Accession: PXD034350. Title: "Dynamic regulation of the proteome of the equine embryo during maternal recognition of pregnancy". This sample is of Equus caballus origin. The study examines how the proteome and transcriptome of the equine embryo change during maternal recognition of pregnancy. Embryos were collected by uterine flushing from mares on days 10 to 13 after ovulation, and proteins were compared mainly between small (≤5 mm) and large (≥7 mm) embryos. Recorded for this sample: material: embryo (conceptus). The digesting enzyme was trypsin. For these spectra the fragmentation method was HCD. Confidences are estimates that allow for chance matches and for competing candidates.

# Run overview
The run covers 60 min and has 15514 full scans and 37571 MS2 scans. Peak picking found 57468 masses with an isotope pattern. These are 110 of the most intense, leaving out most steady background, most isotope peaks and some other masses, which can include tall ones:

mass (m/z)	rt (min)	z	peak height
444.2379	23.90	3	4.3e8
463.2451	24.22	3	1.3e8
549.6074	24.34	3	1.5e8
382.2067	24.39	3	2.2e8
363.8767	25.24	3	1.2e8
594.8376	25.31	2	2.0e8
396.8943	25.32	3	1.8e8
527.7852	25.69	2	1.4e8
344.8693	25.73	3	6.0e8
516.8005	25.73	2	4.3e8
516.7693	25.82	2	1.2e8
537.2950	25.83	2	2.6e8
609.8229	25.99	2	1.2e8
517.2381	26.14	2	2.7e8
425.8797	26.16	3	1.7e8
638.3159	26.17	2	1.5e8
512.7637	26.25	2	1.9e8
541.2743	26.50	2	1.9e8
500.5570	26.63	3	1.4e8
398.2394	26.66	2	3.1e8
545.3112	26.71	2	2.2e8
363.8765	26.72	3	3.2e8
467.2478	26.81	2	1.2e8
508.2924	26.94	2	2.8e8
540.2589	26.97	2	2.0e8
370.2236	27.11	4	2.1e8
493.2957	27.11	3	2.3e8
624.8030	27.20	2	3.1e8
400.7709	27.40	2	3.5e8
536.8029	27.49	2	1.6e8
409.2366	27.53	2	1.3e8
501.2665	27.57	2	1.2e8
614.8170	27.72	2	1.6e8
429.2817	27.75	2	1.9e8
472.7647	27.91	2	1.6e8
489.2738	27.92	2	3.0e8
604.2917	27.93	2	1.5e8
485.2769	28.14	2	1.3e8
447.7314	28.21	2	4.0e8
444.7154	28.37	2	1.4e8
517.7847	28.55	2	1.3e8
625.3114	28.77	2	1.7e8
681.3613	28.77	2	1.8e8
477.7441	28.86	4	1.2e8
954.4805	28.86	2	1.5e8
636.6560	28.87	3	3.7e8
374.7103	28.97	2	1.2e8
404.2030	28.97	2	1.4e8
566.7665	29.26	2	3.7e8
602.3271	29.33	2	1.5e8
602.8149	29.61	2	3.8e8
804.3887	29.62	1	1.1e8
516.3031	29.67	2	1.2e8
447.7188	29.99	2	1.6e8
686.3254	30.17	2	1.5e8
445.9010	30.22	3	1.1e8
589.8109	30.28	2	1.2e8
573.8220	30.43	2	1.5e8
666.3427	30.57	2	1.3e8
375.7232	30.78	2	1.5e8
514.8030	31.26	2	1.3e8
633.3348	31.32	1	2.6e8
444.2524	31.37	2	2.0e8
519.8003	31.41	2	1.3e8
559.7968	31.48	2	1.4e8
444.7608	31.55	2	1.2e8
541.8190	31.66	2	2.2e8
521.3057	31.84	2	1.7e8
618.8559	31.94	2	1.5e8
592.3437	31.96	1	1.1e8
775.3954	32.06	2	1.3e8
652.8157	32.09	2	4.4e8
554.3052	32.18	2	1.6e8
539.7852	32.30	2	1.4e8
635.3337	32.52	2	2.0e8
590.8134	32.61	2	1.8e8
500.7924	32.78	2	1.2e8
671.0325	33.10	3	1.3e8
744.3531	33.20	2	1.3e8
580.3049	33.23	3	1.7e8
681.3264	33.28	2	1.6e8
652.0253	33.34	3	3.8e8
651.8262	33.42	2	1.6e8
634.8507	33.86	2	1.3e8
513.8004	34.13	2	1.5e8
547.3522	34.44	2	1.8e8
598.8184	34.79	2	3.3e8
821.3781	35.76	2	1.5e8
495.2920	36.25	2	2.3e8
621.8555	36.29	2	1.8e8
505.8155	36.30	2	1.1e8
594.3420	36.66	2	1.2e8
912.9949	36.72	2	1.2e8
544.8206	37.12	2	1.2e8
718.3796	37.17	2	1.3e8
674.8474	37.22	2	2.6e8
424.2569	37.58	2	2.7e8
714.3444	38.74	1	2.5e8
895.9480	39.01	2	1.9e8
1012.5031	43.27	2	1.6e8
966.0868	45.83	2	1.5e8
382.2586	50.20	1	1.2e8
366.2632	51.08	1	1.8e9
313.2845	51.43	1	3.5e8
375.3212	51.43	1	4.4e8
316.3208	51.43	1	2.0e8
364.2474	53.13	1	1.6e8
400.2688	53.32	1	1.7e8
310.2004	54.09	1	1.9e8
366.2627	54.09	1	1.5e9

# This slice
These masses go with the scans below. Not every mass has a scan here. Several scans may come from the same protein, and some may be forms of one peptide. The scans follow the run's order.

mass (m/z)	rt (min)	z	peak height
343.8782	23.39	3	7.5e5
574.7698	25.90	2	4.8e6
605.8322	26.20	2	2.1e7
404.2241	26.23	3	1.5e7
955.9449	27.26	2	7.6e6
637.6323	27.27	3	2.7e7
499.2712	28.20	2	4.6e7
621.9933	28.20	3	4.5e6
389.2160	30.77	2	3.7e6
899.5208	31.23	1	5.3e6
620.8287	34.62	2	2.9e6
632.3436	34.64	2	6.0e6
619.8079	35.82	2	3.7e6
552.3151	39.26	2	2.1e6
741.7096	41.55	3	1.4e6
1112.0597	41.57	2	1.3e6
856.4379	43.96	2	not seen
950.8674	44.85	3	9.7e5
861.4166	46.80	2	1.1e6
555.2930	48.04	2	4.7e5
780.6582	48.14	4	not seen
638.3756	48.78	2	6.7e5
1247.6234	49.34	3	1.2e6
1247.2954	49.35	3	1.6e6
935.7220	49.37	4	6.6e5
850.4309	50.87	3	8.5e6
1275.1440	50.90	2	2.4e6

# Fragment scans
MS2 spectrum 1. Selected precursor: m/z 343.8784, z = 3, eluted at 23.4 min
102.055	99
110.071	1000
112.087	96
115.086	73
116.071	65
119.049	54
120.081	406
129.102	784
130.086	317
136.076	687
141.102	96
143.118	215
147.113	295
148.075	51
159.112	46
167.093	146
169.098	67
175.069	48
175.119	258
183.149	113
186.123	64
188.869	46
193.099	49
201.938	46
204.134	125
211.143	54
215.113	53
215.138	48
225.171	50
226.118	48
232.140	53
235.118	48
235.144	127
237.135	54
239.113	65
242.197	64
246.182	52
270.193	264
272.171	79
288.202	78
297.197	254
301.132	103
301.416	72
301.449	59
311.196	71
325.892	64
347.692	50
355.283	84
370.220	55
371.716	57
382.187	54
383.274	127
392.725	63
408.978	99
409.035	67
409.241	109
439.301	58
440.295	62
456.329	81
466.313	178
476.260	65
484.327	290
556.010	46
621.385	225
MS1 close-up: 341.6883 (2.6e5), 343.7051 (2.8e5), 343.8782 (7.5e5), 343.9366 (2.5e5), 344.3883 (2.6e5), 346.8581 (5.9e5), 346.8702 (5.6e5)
Suggested sequence: RLLTHYVK
Reliability: high, 99%
Also possible: -
Ion assignments:
102.055	99 = none
110.071	1000 = H immonium
112.087	96 = R-NH3 immonium
115.086	73 = none
116.071	65 = none
119.049	54 = none
120.081	406 = none
129.102	784 = y1-H2O
130.086	317 = y1-NH3
136.076	687 = Y immonium
141.102	96 = none
143.118	215 = none
147.113	295 = y1
148.075	51 = none
159.112	46 = none
167.093	146 = none
169.098	67 = none
175.069	48 = none
175.119	258 = none
183.149	113 = none
186.123	64 = none
188.869	46 = none
193.099	49 = none
201.938	46 = none
204.134	125 = none
211.143	54 = none
215.113	53 = none
215.138	48 = internal LT
225.171	50 = none
226.118	48 = none
232.140	53 = none
235.118	48 = none
235.144	127 = none
237.135	54 = none
239.113	65 = internal TH
242.197	64 = a2
246.182	52 = y2
270.193	264 = b2
272.171	79 = none
288.202	78 = none
297.197	254 = none
301.132	103 = internal HY
301.416	72 = none
301.449	59 = none
311.196	71 = b5^2+
325.892	64 = none
347.692	50 = none
355.283	84 = a3
370.220	55 = none
371.716	57 = y6-H2O^2+
382.187	54 = none
383.274	127 = b3
392.725	63 = b6^2+
408.978	99 = none
409.035	67 = none
409.241	109 = y3
439.301	58 = none
440.295	62 = none
456.329	81 = a4
466.313	178 = b4-H2O
476.260	65 = none
484.327	290 = b4
556.010	46 = none
621.385	225 = b5

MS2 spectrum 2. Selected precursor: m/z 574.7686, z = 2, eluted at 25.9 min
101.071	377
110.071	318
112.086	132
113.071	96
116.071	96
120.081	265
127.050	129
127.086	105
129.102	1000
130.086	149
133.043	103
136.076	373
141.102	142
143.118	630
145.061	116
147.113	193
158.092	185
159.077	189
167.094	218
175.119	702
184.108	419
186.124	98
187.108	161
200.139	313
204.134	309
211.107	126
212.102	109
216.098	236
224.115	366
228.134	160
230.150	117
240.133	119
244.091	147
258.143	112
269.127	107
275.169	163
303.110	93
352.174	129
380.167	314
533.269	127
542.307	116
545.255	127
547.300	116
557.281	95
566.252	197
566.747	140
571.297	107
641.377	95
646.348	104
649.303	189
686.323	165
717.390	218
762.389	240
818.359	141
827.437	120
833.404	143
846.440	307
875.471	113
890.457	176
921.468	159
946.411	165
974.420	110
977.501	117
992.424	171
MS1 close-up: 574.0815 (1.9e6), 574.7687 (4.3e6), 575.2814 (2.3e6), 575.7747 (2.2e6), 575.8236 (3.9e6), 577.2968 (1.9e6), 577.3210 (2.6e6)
Suggested sequence: not identified

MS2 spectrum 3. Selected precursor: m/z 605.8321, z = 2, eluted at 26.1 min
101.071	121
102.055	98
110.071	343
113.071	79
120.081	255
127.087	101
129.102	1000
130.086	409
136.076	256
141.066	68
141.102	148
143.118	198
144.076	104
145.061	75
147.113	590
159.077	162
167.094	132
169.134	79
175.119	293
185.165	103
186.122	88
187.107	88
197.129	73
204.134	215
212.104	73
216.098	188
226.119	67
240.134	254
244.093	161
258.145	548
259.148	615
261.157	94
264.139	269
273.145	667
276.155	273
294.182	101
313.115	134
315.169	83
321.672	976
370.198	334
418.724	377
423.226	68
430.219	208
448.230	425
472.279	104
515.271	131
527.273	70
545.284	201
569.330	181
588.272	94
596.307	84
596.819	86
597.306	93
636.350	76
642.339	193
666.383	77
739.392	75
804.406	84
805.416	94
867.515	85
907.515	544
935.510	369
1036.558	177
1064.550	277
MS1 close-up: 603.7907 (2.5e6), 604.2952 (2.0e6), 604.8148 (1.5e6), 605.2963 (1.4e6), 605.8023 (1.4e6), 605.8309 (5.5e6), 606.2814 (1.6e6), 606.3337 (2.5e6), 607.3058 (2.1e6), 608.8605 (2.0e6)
Suggested sequence: (+57.02)-RFSPPPPVEK
Reliability: low, 50%
Also possible: -
Ion assignments:
101.071	121 = none
102.055	98 = E immonium
110.071	343 = none
113.071	79 = none
120.081	255 = F immonium
127.087	101 = none
129.102	1000 = y1-H2O
130.086	409 = y1-NH3
136.076	256 = none
141.066	68 = none
141.102	148 = none
143.118	198 = none
144.076	104 = none
145.061	75 = none
147.113	590 = y1
159.077	162 = none
167.094	132 = none
169.134	79 = internal PV-CO
175.119	293 = none
185.165	103 = none
186.122	88 = none
187.107	88 = none
197.129	73 = internal PV
204.134	215 = none
212.104	73 = none
216.098	188 = none
226.119	67 = none
240.134	254 = none
244.093	161 = none
258.145	548 = y2-H2O
259.148	615 = none
261.157	94 = none
264.139	269 = none
273.145	667 = none
276.155	273 = y2
294.182	101 = internal PPV
313.115	134 = none
315.169	83 = none
321.672	976 = b5^2+
370.198	334 = b6^2+
418.724	377 = b7^2+
423.226	68 = internal PPVE
430.219	208 = b3-H2O
448.230	425 = b3
472.279	104 = y4
515.271	131 = none
527.273	70 = b4-H2O
545.284	201 = b4
569.330	181 = y5
588.272	94 = none
596.307	84 = none
596.819	86 = none
597.306	93 = none
636.350	76 = none
642.339	193 = b5
666.383	77 = y6
739.392	75 = b6
804.406	84 = none
805.416	94 = none
867.515	85 = none
907.515	544 = a8
935.510	369 = b8
1036.558	177 = a9
1064.550	277 = b9

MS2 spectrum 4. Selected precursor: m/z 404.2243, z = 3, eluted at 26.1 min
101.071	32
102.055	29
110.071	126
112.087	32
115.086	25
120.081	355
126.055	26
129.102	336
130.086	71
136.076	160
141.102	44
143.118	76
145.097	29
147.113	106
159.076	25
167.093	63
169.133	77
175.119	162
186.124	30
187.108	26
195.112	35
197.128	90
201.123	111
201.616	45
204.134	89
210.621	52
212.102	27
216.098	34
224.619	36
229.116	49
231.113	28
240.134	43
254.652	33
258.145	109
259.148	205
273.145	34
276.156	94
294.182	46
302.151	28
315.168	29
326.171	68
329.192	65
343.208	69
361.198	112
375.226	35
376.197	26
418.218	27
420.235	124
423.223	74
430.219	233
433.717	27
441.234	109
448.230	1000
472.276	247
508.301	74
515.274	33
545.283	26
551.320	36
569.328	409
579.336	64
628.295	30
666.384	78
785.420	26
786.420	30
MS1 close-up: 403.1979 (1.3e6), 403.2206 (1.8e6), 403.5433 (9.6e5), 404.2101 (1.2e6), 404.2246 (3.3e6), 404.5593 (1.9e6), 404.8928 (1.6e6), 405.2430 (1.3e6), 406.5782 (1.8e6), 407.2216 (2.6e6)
Suggested sequence: (+57.02)-RFSPPPPVEK
Reliability: medium, 70%
Also possible: -
Ion assignments:
101.071	32 = none
102.055	29 = E immonium
110.071	126 = none
112.087	32 = R-NH3 immonium
115.086	25 = none
120.081	355 = F immonium
126.055	26 = none
129.102	336 = y1-H2O
130.086	71 = y1-NH3
136.076	160 = none
141.102	44 = none
143.118	76 = none
145.097	29 = none
147.113	106 = y1
159.076	25 = none
167.093	63 = none
169.133	77 = internal PV-CO
175.119	162 = none
186.124	30 = none
187.108	26 = none
195.112	35 = internal PP
197.128	90 = internal PV
201.123	111 = internal VE-CO
201.616	45 = none
204.134	89 = none
210.621	52 = none
212.102	27 = none
216.098	34 = none
224.619	36 = b3^2+
229.116	49 = internal VE
231.113	28 = none
240.134	43 = none
254.652	33 = none
258.145	109 = y2-H2O
259.148	205 = none
273.145	34 = b4^2+
276.156	94 = y2
294.182	46 = internal PPV
302.151	28 = none
315.168	29 = none
326.171	68 = internal PVE
329.192	65 = none
343.208	69 = none
361.198	112 = b2
375.226	35 = y3
376.197	26 = none
418.218	27 = none
420.235	124 = a3
423.223	74 = internal PPVE
430.219	233 = b3-H2O
433.717	27 = none
441.234	109 = none
448.230	1000 = b3
472.276	247 = y4
508.301	74 = none
515.274	33 = none
545.283	26 = b4
551.320	36 = y5-H2O
569.328	409 = y5
579.336	64 = none
628.295	30 = none
666.384	78 = y6
785.420	26 = none
786.420	30 = none

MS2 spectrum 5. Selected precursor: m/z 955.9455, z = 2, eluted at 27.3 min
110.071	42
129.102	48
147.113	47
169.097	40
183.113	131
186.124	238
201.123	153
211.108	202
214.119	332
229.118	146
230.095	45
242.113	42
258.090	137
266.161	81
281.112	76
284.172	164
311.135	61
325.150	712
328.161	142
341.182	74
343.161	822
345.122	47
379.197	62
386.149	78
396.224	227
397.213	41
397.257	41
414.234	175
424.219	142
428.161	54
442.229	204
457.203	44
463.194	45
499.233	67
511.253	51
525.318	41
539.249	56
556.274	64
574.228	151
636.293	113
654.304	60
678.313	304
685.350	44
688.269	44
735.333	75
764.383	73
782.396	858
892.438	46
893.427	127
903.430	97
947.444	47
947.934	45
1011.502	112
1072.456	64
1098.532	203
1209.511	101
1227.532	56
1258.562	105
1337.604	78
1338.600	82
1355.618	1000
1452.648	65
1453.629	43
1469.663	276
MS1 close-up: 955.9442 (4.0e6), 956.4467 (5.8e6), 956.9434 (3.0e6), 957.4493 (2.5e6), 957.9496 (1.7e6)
Suggested sequence: EVNVNPC(+57.02)STQPC(+57.02)QLHK
Reliability: high, 99%
Also possible: -
Ion assignments:
110.071	42 = H immonium
129.102	48 = y1-H2O
147.113	47 = y1
169.097	40 = none
183.113	131 = none
186.124	238 = internal VN-CO
201.123	153 = a2
211.108	202 = b2-H2O
214.119	332 = internal VN
229.118	146 = b2
230.095	45 = internal PC(+57.02)-CO
242.113	42 = none
258.090	137 = internal PC(+57.02)
266.161	81 = y2-H2O
281.112	76 = none
284.172	164 = y2
311.135	61 = none
325.150	712 = b3-H2O
328.161	142 = internal NVN
341.182	74 = none
343.161	822 = b3
345.122	47 = internal PC(+57.02)S
379.197	62 = none
386.149	78 = internal QPC(+57.02)
396.224	227 = none
397.213	41 = none
397.257	41 = y3
414.234	175 = a4
424.219	142 = b4-H2O
428.161	54 = none
442.229	204 = b4
457.203	44 = none
463.194	45 = none
499.233	67 = internal PC(+57.02)QL
511.253	51 = none
525.318	41 = y4
539.249	56 = b5-NH3
556.274	64 = b5
574.228	151 = internal PC(+57.02)STQ
636.293	113 = b6-NH3
654.304	60 = none
678.313	304 = y11^2+
685.350	44 = y5
688.269	44 = none
735.333	75 = y12^2+
764.383	73 = none
782.396	858 = y6
892.438	46 = none
893.427	127 = y7-NH3
903.430	97 = none
947.444	47 = none
947.934	45 = none
1011.502	112 = y8
1072.456	64 = none
1098.532	203 = y9
1209.511	101 = b11-NH3
1227.532	56 = none
1258.562	105 = y10
1337.604	78 = y11-H2O
1338.600	82 = y11-NH3
1355.618	1000 = y11
1452.648	65 = none
1453.629	43 = none
1469.663	276 = y12

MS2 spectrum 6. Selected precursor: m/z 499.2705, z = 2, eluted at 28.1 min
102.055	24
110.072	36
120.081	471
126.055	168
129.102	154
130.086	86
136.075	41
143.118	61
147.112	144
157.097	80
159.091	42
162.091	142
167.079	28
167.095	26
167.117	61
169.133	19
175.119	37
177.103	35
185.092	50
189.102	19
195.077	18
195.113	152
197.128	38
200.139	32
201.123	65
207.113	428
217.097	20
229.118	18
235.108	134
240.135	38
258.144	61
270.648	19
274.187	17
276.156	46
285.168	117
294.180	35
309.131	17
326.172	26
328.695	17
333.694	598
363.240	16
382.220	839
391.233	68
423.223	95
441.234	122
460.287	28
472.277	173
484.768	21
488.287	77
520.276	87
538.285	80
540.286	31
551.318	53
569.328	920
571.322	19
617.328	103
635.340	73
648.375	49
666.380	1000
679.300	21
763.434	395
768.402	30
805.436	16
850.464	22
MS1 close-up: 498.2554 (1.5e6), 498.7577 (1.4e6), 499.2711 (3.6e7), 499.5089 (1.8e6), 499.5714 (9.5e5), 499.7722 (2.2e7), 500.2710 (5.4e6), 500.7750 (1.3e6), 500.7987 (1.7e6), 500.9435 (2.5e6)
Suggested sequence: FSPPPPVEK
Reliability: high, 99%
Also possible: -
Ion assignments:
102.055	24 = E immonium
110.072	36 = none
120.081	471 = F immonium
126.055	168 = none
129.102	154 = y1-H2O
130.086	86 = y1-NH3
136.075	41 = none
143.118	61 = none
147.112	144 = y1
157.097	80 = internal SP-CO
159.091	42 = none
162.091	142 = none
167.079	28 = none
167.095	26 = none
167.117	61 = internal PP-CO
169.133	19 = internal PV-CO
175.119	37 = none
177.103	35 = none
185.092	50 = internal SP
189.102	19 = none
195.077	18 = none
195.113	152 = internal PP
197.128	38 = internal PV
200.139	32 = none
201.123	65 = internal VE-CO
207.113	428 = a2
217.097	20 = b2-H2O
229.118	18 = internal VE
235.108	134 = b2
240.135	38 = none
258.144	61 = y2-H2O
270.648	19 = none
274.187	17 = none
276.156	46 = y2
285.168	117 = y5^2+
294.180	35 = internal PPV
309.131	17 = none
326.172	26 = internal PVE
328.695	17 = none
333.694	598 = y6^2+
363.240	16 = none
382.220	839 = y7^2+
391.233	68 = internal PPPV
423.223	95 = internal PPVE
441.234	122 = none
460.287	28 = none
472.277	173 = y4
484.768	21 = none
488.287	77 = internal PPPPV
520.276	87 = internal PPPVE
538.285	80 = none
540.286	31 = none
551.318	53 = y5-H2O
569.328	920 = y5
571.322	19 = none
617.328	103 = internal PPPPVE
635.340	73 = none
648.375	49 = y6-H2O
666.380	1000 = y6
679.300	21 = none
763.434	395 = y7
768.402	30 = none
805.436	16 = none
850.464	22 = y8

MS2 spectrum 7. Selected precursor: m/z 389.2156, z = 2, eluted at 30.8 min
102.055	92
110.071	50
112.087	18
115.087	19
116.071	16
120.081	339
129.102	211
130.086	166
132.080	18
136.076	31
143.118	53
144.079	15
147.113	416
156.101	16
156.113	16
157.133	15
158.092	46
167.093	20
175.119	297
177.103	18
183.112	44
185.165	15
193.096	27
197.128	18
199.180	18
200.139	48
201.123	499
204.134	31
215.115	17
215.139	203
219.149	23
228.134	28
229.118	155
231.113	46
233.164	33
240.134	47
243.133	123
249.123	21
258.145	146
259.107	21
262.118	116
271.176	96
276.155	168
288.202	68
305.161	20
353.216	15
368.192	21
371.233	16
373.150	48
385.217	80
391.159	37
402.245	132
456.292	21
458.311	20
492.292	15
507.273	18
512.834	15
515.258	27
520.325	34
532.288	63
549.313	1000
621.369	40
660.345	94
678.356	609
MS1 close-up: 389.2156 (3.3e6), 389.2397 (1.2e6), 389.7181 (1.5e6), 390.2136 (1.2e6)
Suggested sequence: none found

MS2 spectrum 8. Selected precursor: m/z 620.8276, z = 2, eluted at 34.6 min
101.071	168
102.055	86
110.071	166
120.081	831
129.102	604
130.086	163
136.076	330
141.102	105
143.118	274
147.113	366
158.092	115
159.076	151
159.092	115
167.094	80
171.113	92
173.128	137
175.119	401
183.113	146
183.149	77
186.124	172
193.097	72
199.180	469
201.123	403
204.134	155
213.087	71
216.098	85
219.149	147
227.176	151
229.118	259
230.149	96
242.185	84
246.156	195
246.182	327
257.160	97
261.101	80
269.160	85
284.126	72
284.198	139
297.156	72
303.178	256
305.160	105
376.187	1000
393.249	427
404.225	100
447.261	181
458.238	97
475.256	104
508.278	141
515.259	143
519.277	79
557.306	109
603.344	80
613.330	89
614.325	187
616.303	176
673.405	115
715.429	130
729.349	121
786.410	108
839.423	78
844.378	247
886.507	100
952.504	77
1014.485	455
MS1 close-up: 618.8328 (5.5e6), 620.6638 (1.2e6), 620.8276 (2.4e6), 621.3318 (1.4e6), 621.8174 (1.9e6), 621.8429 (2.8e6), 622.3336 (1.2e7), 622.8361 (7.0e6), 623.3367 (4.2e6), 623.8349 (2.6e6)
Suggested sequence: LIGIDDVPD(+57.02)AR
Reliability: low, 60%
Also possible: LIGIDD(+57.02)VPDAR - very low, 10%
The doubt is over which residue is modified.
Ion assignments for the first candidate:
101.071	168 = none
102.055	86 = none
110.071	166 = none
120.081	831 = none
129.102	604 = none
130.086	163 = none
136.076	330 = none
141.102	105 = none
143.118	274 = none
147.113	366 = none
158.092	115 = y1-NH3
159.076	151 = none
159.092	115 = none
167.094	80 = none
171.113	92 = none
173.128	137 = none
175.119	401 = y1
183.113	146 = none
183.149	77 = none
186.124	172 = none
193.097	72 = none
199.180	469 = a2
201.123	403 = none
204.134	155 = none
213.087	71 = none
216.098	85 = none
219.149	147 = none
227.176	151 = b2
229.118	259 = none
230.149	96 = none
242.185	84 = none
246.156	195 = y2
246.182	327 = none
257.160	97 = none
261.101	80 = none
269.160	85 = none
284.126	72 = none
284.198	139 = b3
297.156	72 = none
303.178	256 = none
305.160	105 = none
376.187	1000 = none
393.249	427 = none
404.225	100 = none
447.261	181 = none
458.238	97 = none
475.256	104 = none
508.278	141 = none
515.259	143 = y4
519.277	79 = none
557.306	109 = none
603.344	80 = none
613.330	89 = none
614.325	187 = y5
616.303	176 = none
673.405	115 = none
715.429	130 = none
729.349	121 = y6
786.410	108 = none
839.423	78 = none
844.378	247 = y7
886.507	100 = none
952.504	77 = none
1014.485	455 = y9

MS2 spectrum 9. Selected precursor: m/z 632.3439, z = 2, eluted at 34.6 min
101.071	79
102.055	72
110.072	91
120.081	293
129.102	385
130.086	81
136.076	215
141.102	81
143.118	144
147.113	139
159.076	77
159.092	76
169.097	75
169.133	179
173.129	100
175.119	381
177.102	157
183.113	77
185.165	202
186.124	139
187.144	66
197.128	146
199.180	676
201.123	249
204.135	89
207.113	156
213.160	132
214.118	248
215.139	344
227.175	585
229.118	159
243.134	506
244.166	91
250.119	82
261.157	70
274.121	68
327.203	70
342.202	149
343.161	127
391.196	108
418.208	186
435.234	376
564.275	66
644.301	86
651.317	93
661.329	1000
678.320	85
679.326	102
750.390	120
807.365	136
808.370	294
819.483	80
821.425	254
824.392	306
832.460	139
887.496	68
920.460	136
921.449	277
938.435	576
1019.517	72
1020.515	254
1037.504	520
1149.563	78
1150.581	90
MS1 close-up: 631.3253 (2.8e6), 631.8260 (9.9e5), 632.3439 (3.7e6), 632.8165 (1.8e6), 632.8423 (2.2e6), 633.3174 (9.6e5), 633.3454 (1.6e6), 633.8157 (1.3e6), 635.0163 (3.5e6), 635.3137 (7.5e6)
Suggested sequence: LLVNYPEPYR
Reliability: fairly high, 90%
Also possible: -
Ion assignments:
101.071	79 = none
102.055	72 = E immonium
110.072	91 = none
120.081	293 = none
129.102	385 = none
130.086	81 = none
136.076	215 = Y immonium
141.102	81 = none
143.118	144 = none
147.113	139 = none
159.076	77 = none
159.092	76 = none
169.097	75 = none
169.133	179 = none
173.129	100 = none
175.119	381 = y1
177.102	157 = none
183.113	77 = none
185.165	202 = internal LV-CO
186.124	139 = internal VN-CO
187.144	66 = none
197.128	146 = none
199.180	676 = a2
201.123	249 = none
204.135	89 = none
207.113	156 = none
213.160	132 = internal LV
214.118	248 = internal VN
215.139	344 = none
227.175	585 = b2
229.118	159 = none
243.134	506 = none
244.166	91 = none
250.119	82 = none
261.157	70 = none
274.121	68 = none
327.203	70 = internal LVN
342.202	149 = none
343.161	127 = none
391.196	108 = none
418.208	186 = y3-NH3
435.234	376 = y3
564.275	66 = y4
644.301	86 = y5-NH3
651.317	93 = none
661.329	1000 = y5
678.320	85 = none
679.326	102 = none
750.390	120 = none
807.365	136 = y6-NH3
808.370	294 = none
819.483	80 = none
821.425	254 = none
824.392	306 = y6
832.460	139 = none
887.496	68 = none
920.460	136 = none
921.449	277 = none
938.435	576 = y7
1019.517	72 = none
1020.515	254 = none
1037.504	520 = y8
1149.563	78 = none
1150.581	90 = y9

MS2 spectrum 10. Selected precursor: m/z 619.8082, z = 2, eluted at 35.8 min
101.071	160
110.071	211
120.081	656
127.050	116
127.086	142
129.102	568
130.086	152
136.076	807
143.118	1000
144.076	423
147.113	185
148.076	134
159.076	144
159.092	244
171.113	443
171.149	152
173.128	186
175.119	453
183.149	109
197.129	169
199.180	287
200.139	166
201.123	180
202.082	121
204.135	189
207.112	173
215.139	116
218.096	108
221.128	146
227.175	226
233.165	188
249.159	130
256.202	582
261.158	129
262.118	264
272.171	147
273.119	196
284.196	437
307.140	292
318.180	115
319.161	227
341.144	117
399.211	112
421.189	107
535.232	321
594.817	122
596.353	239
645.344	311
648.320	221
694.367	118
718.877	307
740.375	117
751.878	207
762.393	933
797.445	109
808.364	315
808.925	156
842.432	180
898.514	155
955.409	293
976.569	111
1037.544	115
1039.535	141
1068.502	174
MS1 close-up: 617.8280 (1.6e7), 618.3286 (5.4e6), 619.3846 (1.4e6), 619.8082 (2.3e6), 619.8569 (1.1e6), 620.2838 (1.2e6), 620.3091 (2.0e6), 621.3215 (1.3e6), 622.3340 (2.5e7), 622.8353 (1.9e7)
Suggested sequence: AVLFC(+57.02)LSED(+57.02)K
Reliability: medium, 70%
Also possible: -
Ion assignments:
101.071	160 = none
110.071	211 = none
120.081	656 = F immonium
127.050	116 = none
127.086	142 = none
129.102	568 = y1-H2O
130.086	152 = y1-NH3
136.076	807 = none
143.118	1000 = a2
144.076	423 = none
147.113	185 = y1
148.076	134 = none
159.076	144 = none
159.092	244 = none
171.113	443 = b2
171.149	152 = none
173.128	186 = none
175.119	453 = none
183.149	109 = none
197.129	169 = none
199.180	287 = none
200.139	166 = none
201.123	180 = none
202.082	121 = none
204.135	189 = none
207.112	173 = none
215.139	116 = none
218.096	108 = none
221.128	146 = none
227.175	226 = none
233.165	188 = none
249.159	130 = none
256.202	582 = a3
261.158	129 = none
262.118	264 = none
272.171	147 = none
273.119	196 = none
284.196	437 = b3
307.140	292 = none
318.180	115 = none
319.161	227 = y2
341.144	117 = none
399.211	112 = none
421.189	107 = internal LFC(+57.02)
535.232	321 = y4
594.817	122 = none
596.353	239 = none
645.344	311 = none
648.320	221 = y5
694.367	118 = none
718.877	307 = none
740.375	117 = none
751.878	207 = none
762.393	933 = none
797.445	109 = none
808.364	315 = none
808.925	156 = none
842.432	180 = none
898.514	155 = none
955.409	293 = y7
976.569	111 = none
1037.544	115 = none
1039.535	141 = none
1068.502	174 = y8

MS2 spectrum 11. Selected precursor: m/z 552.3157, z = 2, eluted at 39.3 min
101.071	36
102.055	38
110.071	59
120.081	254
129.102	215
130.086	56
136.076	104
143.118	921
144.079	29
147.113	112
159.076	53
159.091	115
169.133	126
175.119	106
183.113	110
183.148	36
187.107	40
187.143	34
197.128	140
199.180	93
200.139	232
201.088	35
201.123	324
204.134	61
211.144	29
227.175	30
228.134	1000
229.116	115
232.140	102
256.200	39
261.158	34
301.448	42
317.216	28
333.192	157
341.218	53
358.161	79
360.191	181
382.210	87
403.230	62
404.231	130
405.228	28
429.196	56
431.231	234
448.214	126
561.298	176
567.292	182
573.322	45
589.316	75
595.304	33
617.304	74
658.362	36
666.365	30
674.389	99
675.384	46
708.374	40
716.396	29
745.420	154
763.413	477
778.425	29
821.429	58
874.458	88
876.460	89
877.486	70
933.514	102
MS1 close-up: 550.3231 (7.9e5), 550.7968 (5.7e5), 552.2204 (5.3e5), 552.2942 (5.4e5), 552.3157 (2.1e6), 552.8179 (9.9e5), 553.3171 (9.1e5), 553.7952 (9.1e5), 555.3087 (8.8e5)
Suggested sequence: (+57.02)-IGIPVYAWK
Reliability: fairly high, 85%
Also possible: -
Ion assignments:
101.071	36 = none
102.055	38 = none
110.071	59 = none
120.081	254 = none
129.102	215 = y1-H2O
130.086	56 = y1-NH3
136.076	104 = Y immonium
143.118	921 = a1
144.079	29 = none
147.113	112 = y1
159.076	53 = none
159.091	115 = W immonium
169.133	126 = internal PV-CO
175.119	106 = none
183.113	110 = none
183.148	36 = internal IP-CO
187.107	40 = none
187.143	34 = none
197.128	140 = internal PV
199.180	93 = none
200.139	232 = a2
201.088	35 = none
201.123	324 = none
204.134	61 = none
211.144	29 = internal IP
227.175	30 = none
228.134	1000 = b2
229.116	115 = none
232.140	102 = none
256.200	39 = none
261.158	34 = none
301.448	42 = none
317.216	28 = none
333.192	157 = y2
341.218	53 = b3
358.161	79 = none
360.191	181 = internal PVY
382.210	87 = y6^2+
403.230	62 = none
404.231	130 = y3
405.228	28 = none
429.196	56 = none
431.231	234 = internal PVYA
448.214	126 = none
561.298	176 = none
567.292	182 = y4
573.322	45 = none
589.316	75 = none
595.304	33 = none
617.304	74 = internal PVYAW
658.362	36 = none
666.365	30 = y5
674.389	99 = none
675.384	46 = none
708.374	40 = none
716.396	29 = none
745.420	154 = none
763.413	477 = y6
778.425	29 = none
821.429	58 = none
874.458	88 = none
876.460	89 = none
877.486	70 = none
933.514	102 = y8

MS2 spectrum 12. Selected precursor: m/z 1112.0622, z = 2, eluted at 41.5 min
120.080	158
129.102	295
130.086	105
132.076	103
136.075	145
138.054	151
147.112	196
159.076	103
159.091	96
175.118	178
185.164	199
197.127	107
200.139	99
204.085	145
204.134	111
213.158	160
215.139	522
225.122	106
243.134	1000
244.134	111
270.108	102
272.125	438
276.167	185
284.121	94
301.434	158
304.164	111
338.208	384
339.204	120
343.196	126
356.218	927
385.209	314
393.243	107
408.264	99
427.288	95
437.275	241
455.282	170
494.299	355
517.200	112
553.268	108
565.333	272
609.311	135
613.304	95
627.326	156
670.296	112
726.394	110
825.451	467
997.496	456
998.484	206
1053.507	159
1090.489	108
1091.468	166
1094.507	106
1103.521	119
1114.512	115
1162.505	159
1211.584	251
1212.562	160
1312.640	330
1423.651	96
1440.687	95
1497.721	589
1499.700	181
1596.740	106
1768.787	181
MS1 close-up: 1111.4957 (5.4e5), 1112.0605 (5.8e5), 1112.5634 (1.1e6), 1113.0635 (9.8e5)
Suggested sequence: EILVGDVGQTVDD(+57.02)PYATFVK
Reliability: fairly high, 90%
Also possible: -
Ion assignments:
120.080	158 = F immonium
129.102	295 = y1-H2O
130.086	105 = y1-NH3
132.076	103 = none
136.075	145 = Y immonium
138.054	151 = none
147.112	196 = y1
159.076	103 = none
159.091	96 = none
175.118	178 = none
185.164	199 = internal LV-CO
197.127	107 = none
200.139	99 = none
204.085	145 = none
204.134	111 = none
213.158	160 = internal LV
215.139	522 = a2
225.122	106 = b2-H2O
243.134	1000 = b2
244.134	111 = none
270.108	102 = internal D(+57.02)P
272.125	438 = internal VGD
276.167	185 = none
284.121	94 = none
301.434	158 = none
304.164	111 = none
338.208	384 = b3-H2O
339.204	120 = none
343.196	126 = none
356.218	927 = b3
385.209	314 = internal LVGD
393.243	107 = y3
408.264	99 = none
427.288	95 = a4
437.275	241 = b4-H2O
455.282	170 = b4
494.299	355 = y4
517.200	112 = none
553.268	108 = none
565.333	272 = y5
609.311	135 = none
613.304	95 = none
627.326	156 = b6
670.296	112 = none
726.394	110 = b7
825.451	467 = y7
997.496	456 = y8
998.484	206 = none
1053.507	159 = none
1090.489	108 = none
1091.468	166 = none
1094.507	106 = y9-H2O
1103.521	119 = none
1114.512	115 = none
1162.505	159 = none
1211.584	251 = y10
1212.562	160 = none
1312.640	330 = y11
1423.651	96 = y12-NH3
1440.687	95 = y12
1497.721	589 = y13
1499.700	181 = none
1596.740	106 = none
1768.787	181 = none

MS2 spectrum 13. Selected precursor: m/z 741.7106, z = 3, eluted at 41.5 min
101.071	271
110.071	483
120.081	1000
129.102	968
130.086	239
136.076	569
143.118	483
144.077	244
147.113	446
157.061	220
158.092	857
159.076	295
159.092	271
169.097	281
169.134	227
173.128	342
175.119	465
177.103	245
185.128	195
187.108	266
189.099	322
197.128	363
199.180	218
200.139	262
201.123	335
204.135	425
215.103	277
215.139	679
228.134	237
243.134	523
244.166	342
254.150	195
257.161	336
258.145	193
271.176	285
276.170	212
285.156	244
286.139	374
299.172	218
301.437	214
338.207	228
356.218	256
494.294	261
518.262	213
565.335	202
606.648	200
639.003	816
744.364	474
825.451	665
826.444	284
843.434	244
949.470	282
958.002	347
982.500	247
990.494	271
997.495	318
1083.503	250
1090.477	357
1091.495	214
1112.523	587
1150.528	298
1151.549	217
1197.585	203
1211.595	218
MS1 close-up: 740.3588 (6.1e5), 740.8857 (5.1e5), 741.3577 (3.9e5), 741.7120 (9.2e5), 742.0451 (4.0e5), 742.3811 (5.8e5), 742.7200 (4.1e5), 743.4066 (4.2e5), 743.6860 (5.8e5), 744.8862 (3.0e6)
The same neutral mass as scan 12, in a different charge state and at about the same time. The peaks in common include that scan's b2, b3, y1, y4, y5, y7, y8 and y10.
Suggested sequence: EILVGDVGQTVDD(+57.02)PYATFVK
Reliability: medium, 70%
Also possible: -
Ion assignments:
101.071	271 = Q immonium
110.071	483 = none
120.081	1000 = F immonium
129.102	968 = y1-H2O
130.086	239 = y1-NH3
136.076	569 = Y immonium
143.118	483 = none
144.077	244 = none
147.113	446 = y1
157.061	220 = none
158.092	857 = none
159.076	295 = none
159.092	271 = none
169.097	281 = none
169.134	227 = none
173.128	342 = none
175.119	465 = none
177.103	245 = none
185.128	195 = none
187.108	266 = none
189.099	322 = none
197.128	363 = y3^2+
199.180	218 = none
200.139	262 = none
201.123	335 = none
204.135	425 = none
215.103	277 = none
215.139	679 = a2
228.134	237 = none
243.134	523 = b2
244.166	342 = none
254.150	195 = none
257.161	336 = none
258.145	193 = none
271.176	285 = none
276.170	212 = none
285.156	244 = internal VGQ
286.139	374 = none
299.172	218 = none
301.437	214 = none
338.207	228 = b3-H2O
356.218	256 = b3
494.294	261 = y4
518.262	213 = none
565.335	202 = y5
606.648	200 = none
639.003	816 = none
744.364	474 = none
825.451	665 = y7
826.444	284 = none
843.434	244 = none
949.470	282 = none
958.002	347 = none
982.500	247 = none
990.494	271 = none
997.495	318 = y8
1083.503	250 = none
1090.477	357 = none
1091.495	214 = none
1112.523	587 = y9
1150.528	298 = none
1151.549	217 = none
1197.585	203 = none
1211.595	218 = y10

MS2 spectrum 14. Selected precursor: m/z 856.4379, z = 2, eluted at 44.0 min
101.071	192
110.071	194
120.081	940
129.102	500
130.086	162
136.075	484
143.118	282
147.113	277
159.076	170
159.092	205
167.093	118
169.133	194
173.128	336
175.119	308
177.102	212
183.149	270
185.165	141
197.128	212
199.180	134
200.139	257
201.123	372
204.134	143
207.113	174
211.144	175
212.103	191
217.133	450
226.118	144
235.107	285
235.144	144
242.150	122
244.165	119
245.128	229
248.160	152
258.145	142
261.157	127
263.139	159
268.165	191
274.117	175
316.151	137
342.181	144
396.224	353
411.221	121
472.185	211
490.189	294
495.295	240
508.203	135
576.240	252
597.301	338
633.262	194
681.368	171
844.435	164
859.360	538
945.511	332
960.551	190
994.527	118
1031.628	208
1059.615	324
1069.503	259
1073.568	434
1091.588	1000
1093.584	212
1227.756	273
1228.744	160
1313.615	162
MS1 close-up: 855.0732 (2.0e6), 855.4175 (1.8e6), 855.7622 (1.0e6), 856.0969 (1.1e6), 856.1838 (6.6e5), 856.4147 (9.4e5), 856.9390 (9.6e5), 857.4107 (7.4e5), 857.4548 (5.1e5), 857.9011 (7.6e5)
Suggested sequence: GSFSEIPGLQVWYTK
Reliability: high, 98%
Also possible: -
Ion assignments:
101.071	192 = Q immonium
110.071	194 = none
120.081	940 = F immonium
129.102	500 = y1-H2O
130.086	162 = y1-NH3
136.075	484 = Y immonium
143.118	282 = none
147.113	277 = y1
159.076	170 = none
159.092	205 = W immonium
167.093	118 = none
169.133	194 = none
173.128	336 = none
175.119	308 = none
177.102	212 = none
183.149	270 = none
185.165	141 = none
197.128	212 = none
199.180	134 = none
200.139	257 = none
201.123	372 = none
204.134	143 = none
207.113	174 = none
211.144	175 = none
212.103	191 = none
217.133	450 = none
226.118	144 = none
235.107	285 = none
235.144	144 = none
242.150	122 = none
244.165	119 = none
245.128	229 = none
248.160	152 = y2
258.145	142 = none
261.157	127 = none
263.139	159 = none
268.165	191 = internal IPG
274.117	175 = b3-H2O
316.151	137 = none
342.181	144 = none
396.224	353 = internal PGLQ
411.221	121 = y3
472.185	211 = none
490.189	294 = b5-H2O
495.295	240 = internal PGLQV
508.203	135 = b5
576.240	252 = none
597.301	338 = y4
633.262	194 = none
681.368	171 = internal PGLQVW
844.435	164 = none
859.360	538 = none
945.511	332 = none
960.551	190 = none
994.527	118 = y8
1031.628	208 = none
1059.615	324 = none
1069.503	259 = none
1073.568	434 = y9-H2O
1091.588	1000 = y9
1093.584	212 = none
1227.756	273 = none
1228.744	160 = none
1313.615	162 = none

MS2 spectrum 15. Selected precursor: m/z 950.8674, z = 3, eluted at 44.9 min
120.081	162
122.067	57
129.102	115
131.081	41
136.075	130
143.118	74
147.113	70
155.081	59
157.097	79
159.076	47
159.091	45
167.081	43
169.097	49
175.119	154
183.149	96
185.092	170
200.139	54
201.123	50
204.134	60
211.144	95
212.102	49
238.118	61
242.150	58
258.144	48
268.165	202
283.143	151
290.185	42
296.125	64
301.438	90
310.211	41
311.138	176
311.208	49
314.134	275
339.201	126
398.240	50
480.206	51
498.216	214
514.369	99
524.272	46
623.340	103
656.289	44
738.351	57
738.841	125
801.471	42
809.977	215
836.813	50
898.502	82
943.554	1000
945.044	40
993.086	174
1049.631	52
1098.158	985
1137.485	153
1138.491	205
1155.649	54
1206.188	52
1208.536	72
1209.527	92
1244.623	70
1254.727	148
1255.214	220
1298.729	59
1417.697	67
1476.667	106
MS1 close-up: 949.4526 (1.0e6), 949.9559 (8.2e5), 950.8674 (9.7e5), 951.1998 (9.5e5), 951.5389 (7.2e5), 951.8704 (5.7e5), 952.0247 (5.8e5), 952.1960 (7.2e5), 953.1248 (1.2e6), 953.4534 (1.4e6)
Suggested sequence: ASPSPTDPIVPAVPIGPPPAGFRDILLR
Reliability: fairly high, 90%
Also possible: -
Ion assignments:
120.081	162 = F immonium
122.067	57 = none
129.102	115 = none
131.081	41 = a2
136.075	130 = none
143.118	74 = none
147.113	70 = none
155.081	59 = internal GP
157.097	79 = internal SP-CO
159.076	47 = b2
159.091	45 = none
167.081	43 = internal SP-H2O
169.097	49 = internal PA
175.119	154 = y1
183.149	96 = internal PI-CO
185.092	170 = internal SP
200.139	54 = none
201.123	50 = none
204.134	60 = none
211.144	95 = internal PI
212.102	49 = none
238.118	61 = b3-H2O
242.150	58 = none
258.144	48 = none
268.165	202 = internal VPA
283.143	151 = none
290.185	42 = none
296.125	64 = internal PTD-H2O
301.438	90 = none
310.211	41 = internal PIV
311.138	176 = none
311.208	49 = none
314.134	275 = internal PTD
339.201	126 = none
398.240	50 = none
480.206	51 = none
498.216	214 = internal PSPTD
514.369	99 = y4
524.272	46 = internal PTDPI
623.340	103 = internal PTDPIV
656.289	44 = b7
738.351	57 = none
738.841	125 = none
801.471	42 = none
809.977	215 = y15^2+
836.813	50 = none
898.502	82 = none
943.554	1000 = y18^2+
945.044	40 = none
993.086	174 = y19^2+
1049.631	52 = y20^2+
1098.158	985 = y21^2+
1137.485	153 = none
1138.491	205 = none
1155.649	54 = none
1206.188	52 = y23^2+
1208.536	72 = none
1209.527	92 = none
1244.623	70 = none
1254.727	148 = y11
1255.214	220 = none
1298.729	59 = none
1417.697	67 = none
1476.667	106 = none

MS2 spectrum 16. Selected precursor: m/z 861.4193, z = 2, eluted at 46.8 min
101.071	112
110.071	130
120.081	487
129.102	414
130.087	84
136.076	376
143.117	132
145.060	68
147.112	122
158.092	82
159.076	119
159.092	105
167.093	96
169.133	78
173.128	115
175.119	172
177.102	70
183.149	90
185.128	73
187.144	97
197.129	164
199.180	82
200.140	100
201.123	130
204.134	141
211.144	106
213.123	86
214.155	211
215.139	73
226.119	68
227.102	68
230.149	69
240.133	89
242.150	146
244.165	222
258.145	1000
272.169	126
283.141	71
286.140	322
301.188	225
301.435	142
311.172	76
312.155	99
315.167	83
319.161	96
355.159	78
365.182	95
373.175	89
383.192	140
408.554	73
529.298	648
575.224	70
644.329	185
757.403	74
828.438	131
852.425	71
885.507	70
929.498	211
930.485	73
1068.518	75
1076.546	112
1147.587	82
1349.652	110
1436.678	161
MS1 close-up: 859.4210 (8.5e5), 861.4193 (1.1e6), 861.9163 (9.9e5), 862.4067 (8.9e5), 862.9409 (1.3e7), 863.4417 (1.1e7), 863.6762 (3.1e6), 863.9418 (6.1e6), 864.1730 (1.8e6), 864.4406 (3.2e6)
Suggested sequence: D(+57.02)ISSDAFTALDPLGDK
Reliability: very low, 35%
Also possible: (+57.02)-DISSDAFTALDPLGDK - very low, 35%
The doubt is over which residue is modified.
Ion assignments for the first candidate:
101.071	112 = none
110.071	130 = none
120.081	487 = F immonium
129.102	414 = y1-H2O
130.087	84 = y1-NH3
136.076	376 = none
143.117	132 = none
145.060	68 = a1
147.112	122 = y1
158.092	82 = none
159.076	119 = none
159.092	105 = none
167.093	96 = none
169.133	78 = none
173.128	115 = internal IS-CO
175.119	172 = none
177.102	70 = none
183.149	90 = internal PL-CO
185.128	73 = internal AL
187.144	97 = none
197.129	164 = none
199.180	82 = none
200.140	100 = none
201.123	130 = internal IS
204.134	141 = none
211.144	106 = internal PL
213.123	86 = none
214.155	211 = none
215.139	73 = none
226.119	68 = none
227.102	68 = none
230.149	69 = none
240.133	89 = none
242.150	146 = none
244.165	222 = none
258.145	1000 = a2
272.169	126 = none
283.141	71 = none
286.140	322 = b2
301.188	225 = none
301.435	142 = none
311.172	76 = none
312.155	99 = none
315.167	83 = none
319.161	96 = y3
355.159	78 = b3-H2O
365.182	95 = none
373.175	89 = b3
383.192	140 = internal DPLG
408.554	73 = none
529.298	648 = y5
575.224	70 = b5
644.329	185 = y6
757.403	74 = y7
828.438	131 = y8
852.425	71 = precursor-H2O^2+
885.507	70 = none
929.498	211 = y9
930.485	73 = none
1068.518	75 = none
1076.546	112 = y10
1147.587	82 = y11
1349.652	110 = y13
1436.678	161 = y14

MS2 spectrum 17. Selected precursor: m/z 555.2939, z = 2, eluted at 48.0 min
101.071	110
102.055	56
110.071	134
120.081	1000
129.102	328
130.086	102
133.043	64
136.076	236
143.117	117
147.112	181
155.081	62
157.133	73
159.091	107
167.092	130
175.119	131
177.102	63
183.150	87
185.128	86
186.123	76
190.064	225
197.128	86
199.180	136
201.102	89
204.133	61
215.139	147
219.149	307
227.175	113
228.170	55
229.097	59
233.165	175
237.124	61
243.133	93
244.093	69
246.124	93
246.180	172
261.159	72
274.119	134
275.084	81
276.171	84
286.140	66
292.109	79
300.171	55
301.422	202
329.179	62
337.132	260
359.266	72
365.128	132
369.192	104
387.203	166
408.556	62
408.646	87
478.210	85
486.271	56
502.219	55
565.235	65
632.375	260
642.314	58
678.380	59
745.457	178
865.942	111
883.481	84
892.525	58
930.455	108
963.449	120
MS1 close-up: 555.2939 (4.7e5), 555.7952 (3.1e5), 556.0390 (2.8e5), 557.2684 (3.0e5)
Suggested sequence: (+57.02)-C(+57.02)FLSWLVK
Reliability: fairly high, 90%
Also possible: -
Ion assignments:
101.071	110 = none
102.055	56 = none
110.071	134 = none
120.081	1000 = F immonium
129.102	328 = y1-H2O
130.086	102 = y1-NH3
133.043	64 = C(cam) immonium
136.076	236 = none
143.117	117 = none
147.112	181 = y1
155.081	62 = none
157.133	73 = none
159.091	107 = W immonium
167.092	130 = none
175.119	131 = none
177.102	63 = none
183.150	87 = none
185.128	86 = none
186.123	76 = none
190.064	225 = a1
197.128	86 = none
199.180	136 = none
201.102	89 = none
204.133	61 = none
215.139	147 = none
219.149	307 = none
227.175	113 = none
228.170	55 = y2-H2O
229.097	59 = none
233.165	175 = none
237.124	61 = none
243.133	93 = none
244.093	69 = none
246.124	93 = none
246.180	172 = y2
261.159	72 = none
274.119	134 = none
275.084	81 = none
276.171	84 = none
286.140	66 = none
292.109	79 = none
300.171	55 = none
301.422	202 = none
329.179	62 = none
337.132	260 = a2
359.266	72 = y3
365.128	132 = b2
369.192	104 = internal LSW-H2O
387.203	166 = internal LSW
408.556	62 = none
408.646	87 = none
478.210	85 = b3
486.271	56 = internal SWLV
502.219	55 = none
565.235	65 = none
632.375	260 = y5
642.314	58 = none
678.380	59 = none
745.457	178 = y6
865.942	111 = none
883.481	84 = none
892.525	58 = y7
930.455	108 = none
963.449	120 = none

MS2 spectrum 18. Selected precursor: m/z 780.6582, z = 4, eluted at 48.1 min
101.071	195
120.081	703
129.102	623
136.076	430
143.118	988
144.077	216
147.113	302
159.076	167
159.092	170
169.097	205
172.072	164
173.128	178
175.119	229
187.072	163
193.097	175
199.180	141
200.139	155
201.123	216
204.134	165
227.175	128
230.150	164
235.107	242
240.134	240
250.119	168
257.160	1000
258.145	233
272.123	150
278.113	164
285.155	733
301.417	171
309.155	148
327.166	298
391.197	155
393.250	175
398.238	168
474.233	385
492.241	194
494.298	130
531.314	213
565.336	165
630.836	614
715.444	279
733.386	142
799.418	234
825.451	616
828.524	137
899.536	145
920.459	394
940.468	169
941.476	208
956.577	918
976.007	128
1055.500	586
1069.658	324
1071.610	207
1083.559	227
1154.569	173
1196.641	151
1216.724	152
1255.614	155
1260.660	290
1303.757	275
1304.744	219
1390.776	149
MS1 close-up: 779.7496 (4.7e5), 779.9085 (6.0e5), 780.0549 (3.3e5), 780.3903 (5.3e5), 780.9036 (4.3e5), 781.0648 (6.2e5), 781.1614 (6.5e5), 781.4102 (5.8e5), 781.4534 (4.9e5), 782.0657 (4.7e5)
Relative to scan 12, this peptide measures about 896.49 Da heavier. The peaks in common include scan 12's y1, y3, y4, y5 and y7.
Suggested sequence: (+57.02)-NIILEEGKEILVGDVGQTVDDPYATFVK
Reliability: fairly high, 85%
Also possible: -
Ion assignments:
101.071	195 = Q immonium
120.081	703 = F immonium
129.102	623 = y1-H2O
136.076	430 = Y immonium
143.118	988 = none
144.077	216 = a1
147.113	302 = y1
159.076	167 = none
159.092	170 = none
169.097	205 = none
172.072	164 = b1
173.128	178 = none
175.119	229 = none
187.072	163 = none
193.097	175 = none
199.180	141 = none
200.139	155 = none
201.123	216 = none
204.134	165 = none
227.175	128 = none
230.150	164 = none
235.107	242 = none
240.134	240 = none
250.119	168 = none
257.160	1000 = a2
258.145	233 = none
272.123	150 = internal VGD
278.113	164 = none
285.155	733 = b2
301.417	171 = none
309.155	148 = none
327.166	298 = none
391.197	155 = none
393.250	175 = y3
398.238	168 = b3
474.233	385 = none
492.241	194 = none
494.298	130 = y4
531.314	213 = none
565.336	165 = y5
630.836	614 = none
715.444	279 = none
733.386	142 = none
799.418	234 = none
825.451	616 = y7
828.524	137 = none
899.536	145 = none
920.459	394 = none
940.468	169 = y8
941.476	208 = none
956.577	918 = none
976.007	128 = none
1055.500	586 = y9
1069.658	324 = none
1071.610	207 = none
1083.559	227 = b9
1154.569	173 = y10
1196.641	151 = b10
1216.724	152 = none
1255.614	155 = y11
1260.660	290 = none
1303.757	275 = none
1304.744	219 = none
1390.776	149 = b12-H2O

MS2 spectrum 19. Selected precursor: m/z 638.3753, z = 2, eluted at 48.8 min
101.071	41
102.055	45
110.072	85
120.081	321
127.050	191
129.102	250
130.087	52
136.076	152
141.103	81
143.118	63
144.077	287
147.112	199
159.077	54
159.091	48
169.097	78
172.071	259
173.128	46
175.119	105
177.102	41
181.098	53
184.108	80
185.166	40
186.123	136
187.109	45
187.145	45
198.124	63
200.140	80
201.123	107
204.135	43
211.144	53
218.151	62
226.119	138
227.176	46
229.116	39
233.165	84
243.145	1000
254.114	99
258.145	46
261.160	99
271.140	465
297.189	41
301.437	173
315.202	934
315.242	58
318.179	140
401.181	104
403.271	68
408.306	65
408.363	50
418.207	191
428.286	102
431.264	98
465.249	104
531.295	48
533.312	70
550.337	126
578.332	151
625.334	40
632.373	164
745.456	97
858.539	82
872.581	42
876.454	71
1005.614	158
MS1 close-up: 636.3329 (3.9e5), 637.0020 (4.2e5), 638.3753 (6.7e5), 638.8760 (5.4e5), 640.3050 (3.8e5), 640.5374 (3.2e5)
Suggested sequence: (+57.02)-NVFLLGFIPAK
Reliability: fairly high, 85%
Also possible: -
Ion assignments:
101.071	41 = none
102.055	45 = none
110.072	85 = none
120.081	321 = F immonium
127.050	191 = none
129.102	250 = y1-H2O
130.087	52 = y1-NH3
136.076	152 = none
141.103	81 = internal PA-CO
143.118	63 = none
144.077	287 = a1
147.112	199 = y1
159.077	54 = none
159.091	48 = none
169.097	78 = internal PA
172.071	259 = b1
173.128	46 = none
175.119	105 = none
177.102	41 = none
181.098	53 = none
184.108	80 = none
185.166	40 = none
186.123	136 = none
187.109	45 = none
187.145	45 = none
198.124	63 = none
200.140	80 = y2-H2O
201.123	107 = y2-NH3
204.135	43 = none
211.144	53 = internal IP
218.151	62 = y2
226.119	138 = none
227.176	46 = internal LL
229.116	39 = none
233.165	84 = internal FL-CO
243.145	1000 = a2
254.114	99 = b2-NH3
258.145	46 = none
261.160	99 = internal FL
271.140	465 = b2
297.189	41 = y3-H2O
301.437	173 = none
315.202	934 = y3
315.242	58 = none
318.179	140 = internal LGF
401.181	104 = b3-NH3
403.271	68 = none
408.306	65 = none
408.363	50 = none
418.207	191 = b3
428.286	102 = y4
431.264	98 = internal FLLG
465.249	104 = none
531.295	48 = b4
533.312	70 = none
550.337	126 = none
578.332	151 = none
625.334	40 = none
632.373	164 = y6
745.456	97 = y7
858.539	82 = y8
872.581	42 = none
876.454	71 = none
1005.614	158 = y9

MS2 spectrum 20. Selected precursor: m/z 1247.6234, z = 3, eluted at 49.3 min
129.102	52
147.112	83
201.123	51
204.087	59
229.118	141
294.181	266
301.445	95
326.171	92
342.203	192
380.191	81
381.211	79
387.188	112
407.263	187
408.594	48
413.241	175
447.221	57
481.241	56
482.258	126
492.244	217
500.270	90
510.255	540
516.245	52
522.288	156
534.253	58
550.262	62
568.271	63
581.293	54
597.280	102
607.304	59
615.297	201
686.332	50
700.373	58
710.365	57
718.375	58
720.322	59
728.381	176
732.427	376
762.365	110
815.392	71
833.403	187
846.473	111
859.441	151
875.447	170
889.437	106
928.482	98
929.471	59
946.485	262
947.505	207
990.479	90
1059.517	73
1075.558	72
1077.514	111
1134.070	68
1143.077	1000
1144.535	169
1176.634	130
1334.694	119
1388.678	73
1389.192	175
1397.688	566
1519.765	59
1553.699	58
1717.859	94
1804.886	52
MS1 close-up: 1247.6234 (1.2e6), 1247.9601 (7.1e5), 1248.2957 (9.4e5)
Suggested sequence: DLLASDIFAPPVSEPPGQTSPTGQSATQTNPLDLFK via the M+1 peak
Reliability: high, 99%
Also possible: -
Ion assignments:
129.102	52 = y1-H2O
147.112	83 = y1
201.123	51 = a2
204.087	59 = none
229.118	141 = b2
294.181	266 = y2
301.445	95 = none
326.171	92 = internal PLD
342.203	192 = b3
380.191	81 = internal PPGQ
381.211	79 = internal PPVS
387.188	112 = internal LASD
407.263	187 = y3
408.594	48 = none
413.241	175 = b4
447.221	57 = internal DIFA
481.241	56 = internal PPGQT
482.258	126 = b5-H2O
492.244	217 = none
500.270	90 = b5
510.255	540 = internal PPVSE
516.245	52 = none
522.288	156 = y4
534.253	58 = none
550.262	62 = none
568.271	63 = internal PPGQTS
581.293	54 = none
597.280	102 = b6-H2O
607.304	59 = internal PPVSEP
615.297	201 = b6
686.332	50 = none
700.373	58 = none
710.365	57 = b7-H2O
718.375	58 = none
720.322	59 = none
728.381	176 = b7
732.427	376 = y6
762.365	110 = none
815.392	71 = none
833.403	187 = none
846.473	111 = y7
859.441	151 = y16^2+
875.447	170 = b8
889.437	106 = none
928.482	98 = b9-H2O
929.471	59 = none
946.485	262 = b9
947.505	207 = y8
990.479	90 = none
1059.517	73 = none
1075.558	72 = y9
1077.514	111 = none
1134.070	68 = y22-H2O^2+
1143.077	1000 = y22^2+
1144.535	169 = none
1176.634	130 = y10
1334.694	119 = y12
1388.678	73 = y27-H2O^2+
1389.192	175 = y27-NH3^2+
1397.688	566 = y27^2+
1519.765	59 = y14
1553.699	58 = none
1717.859	94 = y16
1804.886	52 = y17

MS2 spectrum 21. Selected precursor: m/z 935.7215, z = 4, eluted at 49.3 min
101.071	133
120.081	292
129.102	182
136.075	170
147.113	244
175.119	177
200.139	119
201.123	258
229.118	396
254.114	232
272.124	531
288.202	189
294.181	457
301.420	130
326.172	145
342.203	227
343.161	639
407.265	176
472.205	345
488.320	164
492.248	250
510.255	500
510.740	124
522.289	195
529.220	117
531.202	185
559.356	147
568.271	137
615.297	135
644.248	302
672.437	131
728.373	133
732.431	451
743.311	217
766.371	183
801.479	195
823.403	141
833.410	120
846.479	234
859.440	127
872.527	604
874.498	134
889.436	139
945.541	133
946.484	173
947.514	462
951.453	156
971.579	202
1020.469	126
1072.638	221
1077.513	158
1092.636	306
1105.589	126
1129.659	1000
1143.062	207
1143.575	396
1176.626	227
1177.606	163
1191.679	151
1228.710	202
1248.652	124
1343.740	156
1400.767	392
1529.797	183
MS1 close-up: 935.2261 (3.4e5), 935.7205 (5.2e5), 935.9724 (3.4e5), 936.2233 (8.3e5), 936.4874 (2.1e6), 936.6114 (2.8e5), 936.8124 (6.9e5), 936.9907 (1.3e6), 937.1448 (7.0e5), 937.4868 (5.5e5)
Suggested sequence: DLLASDIFAPPVSEPPGQTSPTGQSATQTNPLDLFK
Reliability: fairly high, 90%
Also possible: -
Ion assignments:
101.071	133 = Q immonium
120.081	292 = F immonium
129.102	182 = y1-H2O
136.075	170 = none
147.113	244 = y1
175.119	177 = none
200.139	119 = none
201.123	258 = a2
229.118	396 = b2
254.114	232 = none
272.124	531 = none
288.202	189 = none
294.181	457 = y2
301.420	130 = none
326.172	145 = internal PLD
342.203	227 = b3
343.161	639 = internal SPTG
407.265	176 = y3
472.205	345 = none
488.320	164 = none
492.248	250 = none
510.255	500 = internal PPVSE
510.740	124 = none
522.289	195 = y4
529.220	117 = none
531.202	185 = none
559.356	147 = none
568.271	137 = internal PPGQTS
615.297	135 = b6
644.248	302 = none
672.437	131 = none
728.373	133 = b7
732.431	451 = y6
743.311	217 = none
766.371	183 = none
801.479	195 = none
823.403	141 = none
833.410	120 = none
846.479	234 = y7
859.440	127 = y16^2+
872.527	604 = none
874.498	134 = none
889.436	139 = none
945.541	133 = none
946.484	173 = b9
947.514	462 = y8
951.453	156 = none
971.579	202 = none
1020.469	126 = none
1072.638	221 = none
1077.513	158 = none
1092.636	306 = none
1105.589	126 = none
1129.659	1000 = none
1143.062	207 = y22^2+
1143.575	396 = none
1176.626	227 = y10
1177.606	163 = none
1191.679	151 = none
1228.710	202 = none
1248.652	124 = none
1343.740	156 = none
1400.767	392 = none
1529.797	183 = none

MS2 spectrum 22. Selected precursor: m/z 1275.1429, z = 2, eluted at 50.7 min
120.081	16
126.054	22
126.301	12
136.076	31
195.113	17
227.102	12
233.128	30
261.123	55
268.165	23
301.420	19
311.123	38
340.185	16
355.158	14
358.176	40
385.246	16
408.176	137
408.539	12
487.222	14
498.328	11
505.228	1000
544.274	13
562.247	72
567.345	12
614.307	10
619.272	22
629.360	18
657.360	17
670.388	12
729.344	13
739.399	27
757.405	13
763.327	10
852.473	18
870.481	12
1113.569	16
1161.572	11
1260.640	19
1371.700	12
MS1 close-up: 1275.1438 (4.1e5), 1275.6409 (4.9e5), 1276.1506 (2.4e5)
Suggested sequence: ATLVLD(+57.02)SLQDFQPELFGLPPYE
Reliability: fairly high, 90%
Also possible: -
Ion assignments:
120.081	16 = F immonium
126.054	22 = none
126.301	12 = none
136.076	31 = Y immonium
195.113	17 = internal PP
227.102	12 = internal PE
233.128	30 = internal PY-CO
261.123	55 = internal PY
268.165	23 = b3-H2O
301.420	19 = none
311.123	38 = y2
340.185	16 = internal PEL
355.158	14 = internal QPE
358.176	40 = internal PPY
385.246	16 = b4
408.176	137 = y3
408.539	12 = none
487.222	14 = y4-H2O
498.328	11 = b5
505.228	1000 = y4
544.274	13 = internal PELFG
562.247	72 = none
567.345	12 = none
614.307	10 = none
619.272	22 = none
629.360	18 = none
657.360	17 = internal PELFGL
670.388	12 = b6
729.344	13 = none
739.399	27 = b7-H2O
757.405	13 = b7
763.327	10 = none
852.473	18 = b8-H2O
870.481	12 = b8
1113.569	16 = b10
1161.572	11 = y10
1260.640	19 = b11
1371.700	12 = b12-NH3

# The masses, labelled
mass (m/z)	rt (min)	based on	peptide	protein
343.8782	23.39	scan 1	RLLTHYVK	VPS51
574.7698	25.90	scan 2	no label	-
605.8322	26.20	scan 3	(+57.02)-RFSPPPPVEK (only a guess)	PUDP, if the peptide is right
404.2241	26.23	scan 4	(+57.02)-RFSPPPPVEK (uncertain)	PUDP, if the peptide is right
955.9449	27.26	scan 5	EVNVNPC(+57.02)STQPC(+57.02)QLHK	NPC2
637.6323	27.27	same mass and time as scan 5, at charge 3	EVNVNPC(+57.02)STQPC(+57.02)QLHK	NPC2
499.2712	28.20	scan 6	FSPPPPVEK	PUDP
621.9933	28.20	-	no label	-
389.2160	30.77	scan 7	no label	-
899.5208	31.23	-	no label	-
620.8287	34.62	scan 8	LIGIDDVPD(+57.02)AR (uncertain)	DAB2, if the peptide is right
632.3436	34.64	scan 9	LLVNYPEPYR	GALC
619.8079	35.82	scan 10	AVLFC(+57.02)LSED(+57.02)K (uncertain)	CFL1, if the peptide is right
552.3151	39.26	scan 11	(+57.02)-IGIPVYAWK	adenosylhomocysteinase (A0A3Q2HUY8)
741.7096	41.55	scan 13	EILVGDVGQTVDD(+57.02)PYATFVK (uncertain)	CFL1, if the peptide is right
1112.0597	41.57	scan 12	EILVGDVGQTVDD(+57.02)PYATFVK	CFL1
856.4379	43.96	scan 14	GSFSEIPGLQVWYTK	GALC
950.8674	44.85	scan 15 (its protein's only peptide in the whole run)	ASPSPTDPIVPAVPIGPPPAGFRDILLR	Pyruvate carboxylase (A0A5F5PVH8) (rests on one peptide)
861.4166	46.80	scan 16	D(+57.02)ISSDAFTALDPLGDK (only a guess)	DAB2, if the peptide is right
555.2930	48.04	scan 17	(+57.02)-C(+57.02)FLSWLVK	UPF1
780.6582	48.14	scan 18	(+57.02)-NIILEEGKEILVGDVGQTVDDPYATFVK	CFL1
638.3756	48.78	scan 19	(+57.02)-NVFLLGFIPAK	UPF1
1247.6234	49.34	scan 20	DLLASDIFAPPVSEPPGQTSPTGQSATQTNPLDLFK via the M+1 peak	DAB2
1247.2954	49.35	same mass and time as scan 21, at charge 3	DLLASDIFAPPVSEPPGQTSPTGQSATQTNPLDLFK	DAB2
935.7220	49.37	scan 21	DLLASDIFAPPVSEPPGQTSPTGQSATQTNPLDLFK	DAB2
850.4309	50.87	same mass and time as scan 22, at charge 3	ATLVLD(+57.02)SLQDFQPELFGLPPYE	PUDP
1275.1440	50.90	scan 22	ATLVLD(+57.02)SLQDFQPELFGLPPYE	PUDP

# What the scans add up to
- Scans 6 and 22: 2 peptides of Pseudouridine-5'-phosphatase (PUDP, A0A3Q2IC83). These scans cover residues 165-173 and 210-231 of its 231 residues. Scans 3 and 4 may belong here too.
- Scans 9 and 14: 2 peptides of Galactocerebrosidase (GALC, A0A9L0RMH0). These scans cover residues 70-79 and 424-438 of its 694 residues.
- Scans 12 and 18: 2 peptides of Cofilin 1 (CFL1, F7DXG8). These scans cover residues 76-103 of its 196 residues. Scans 10 and 13 may belong here too.
- Scans 17 and 19: 2 peptides of Regulator of nonsense transcripts 1 (UPF1, A0A9L0R6B9). These scans cover residues 188-198 and 235-242 of its 1127 residues.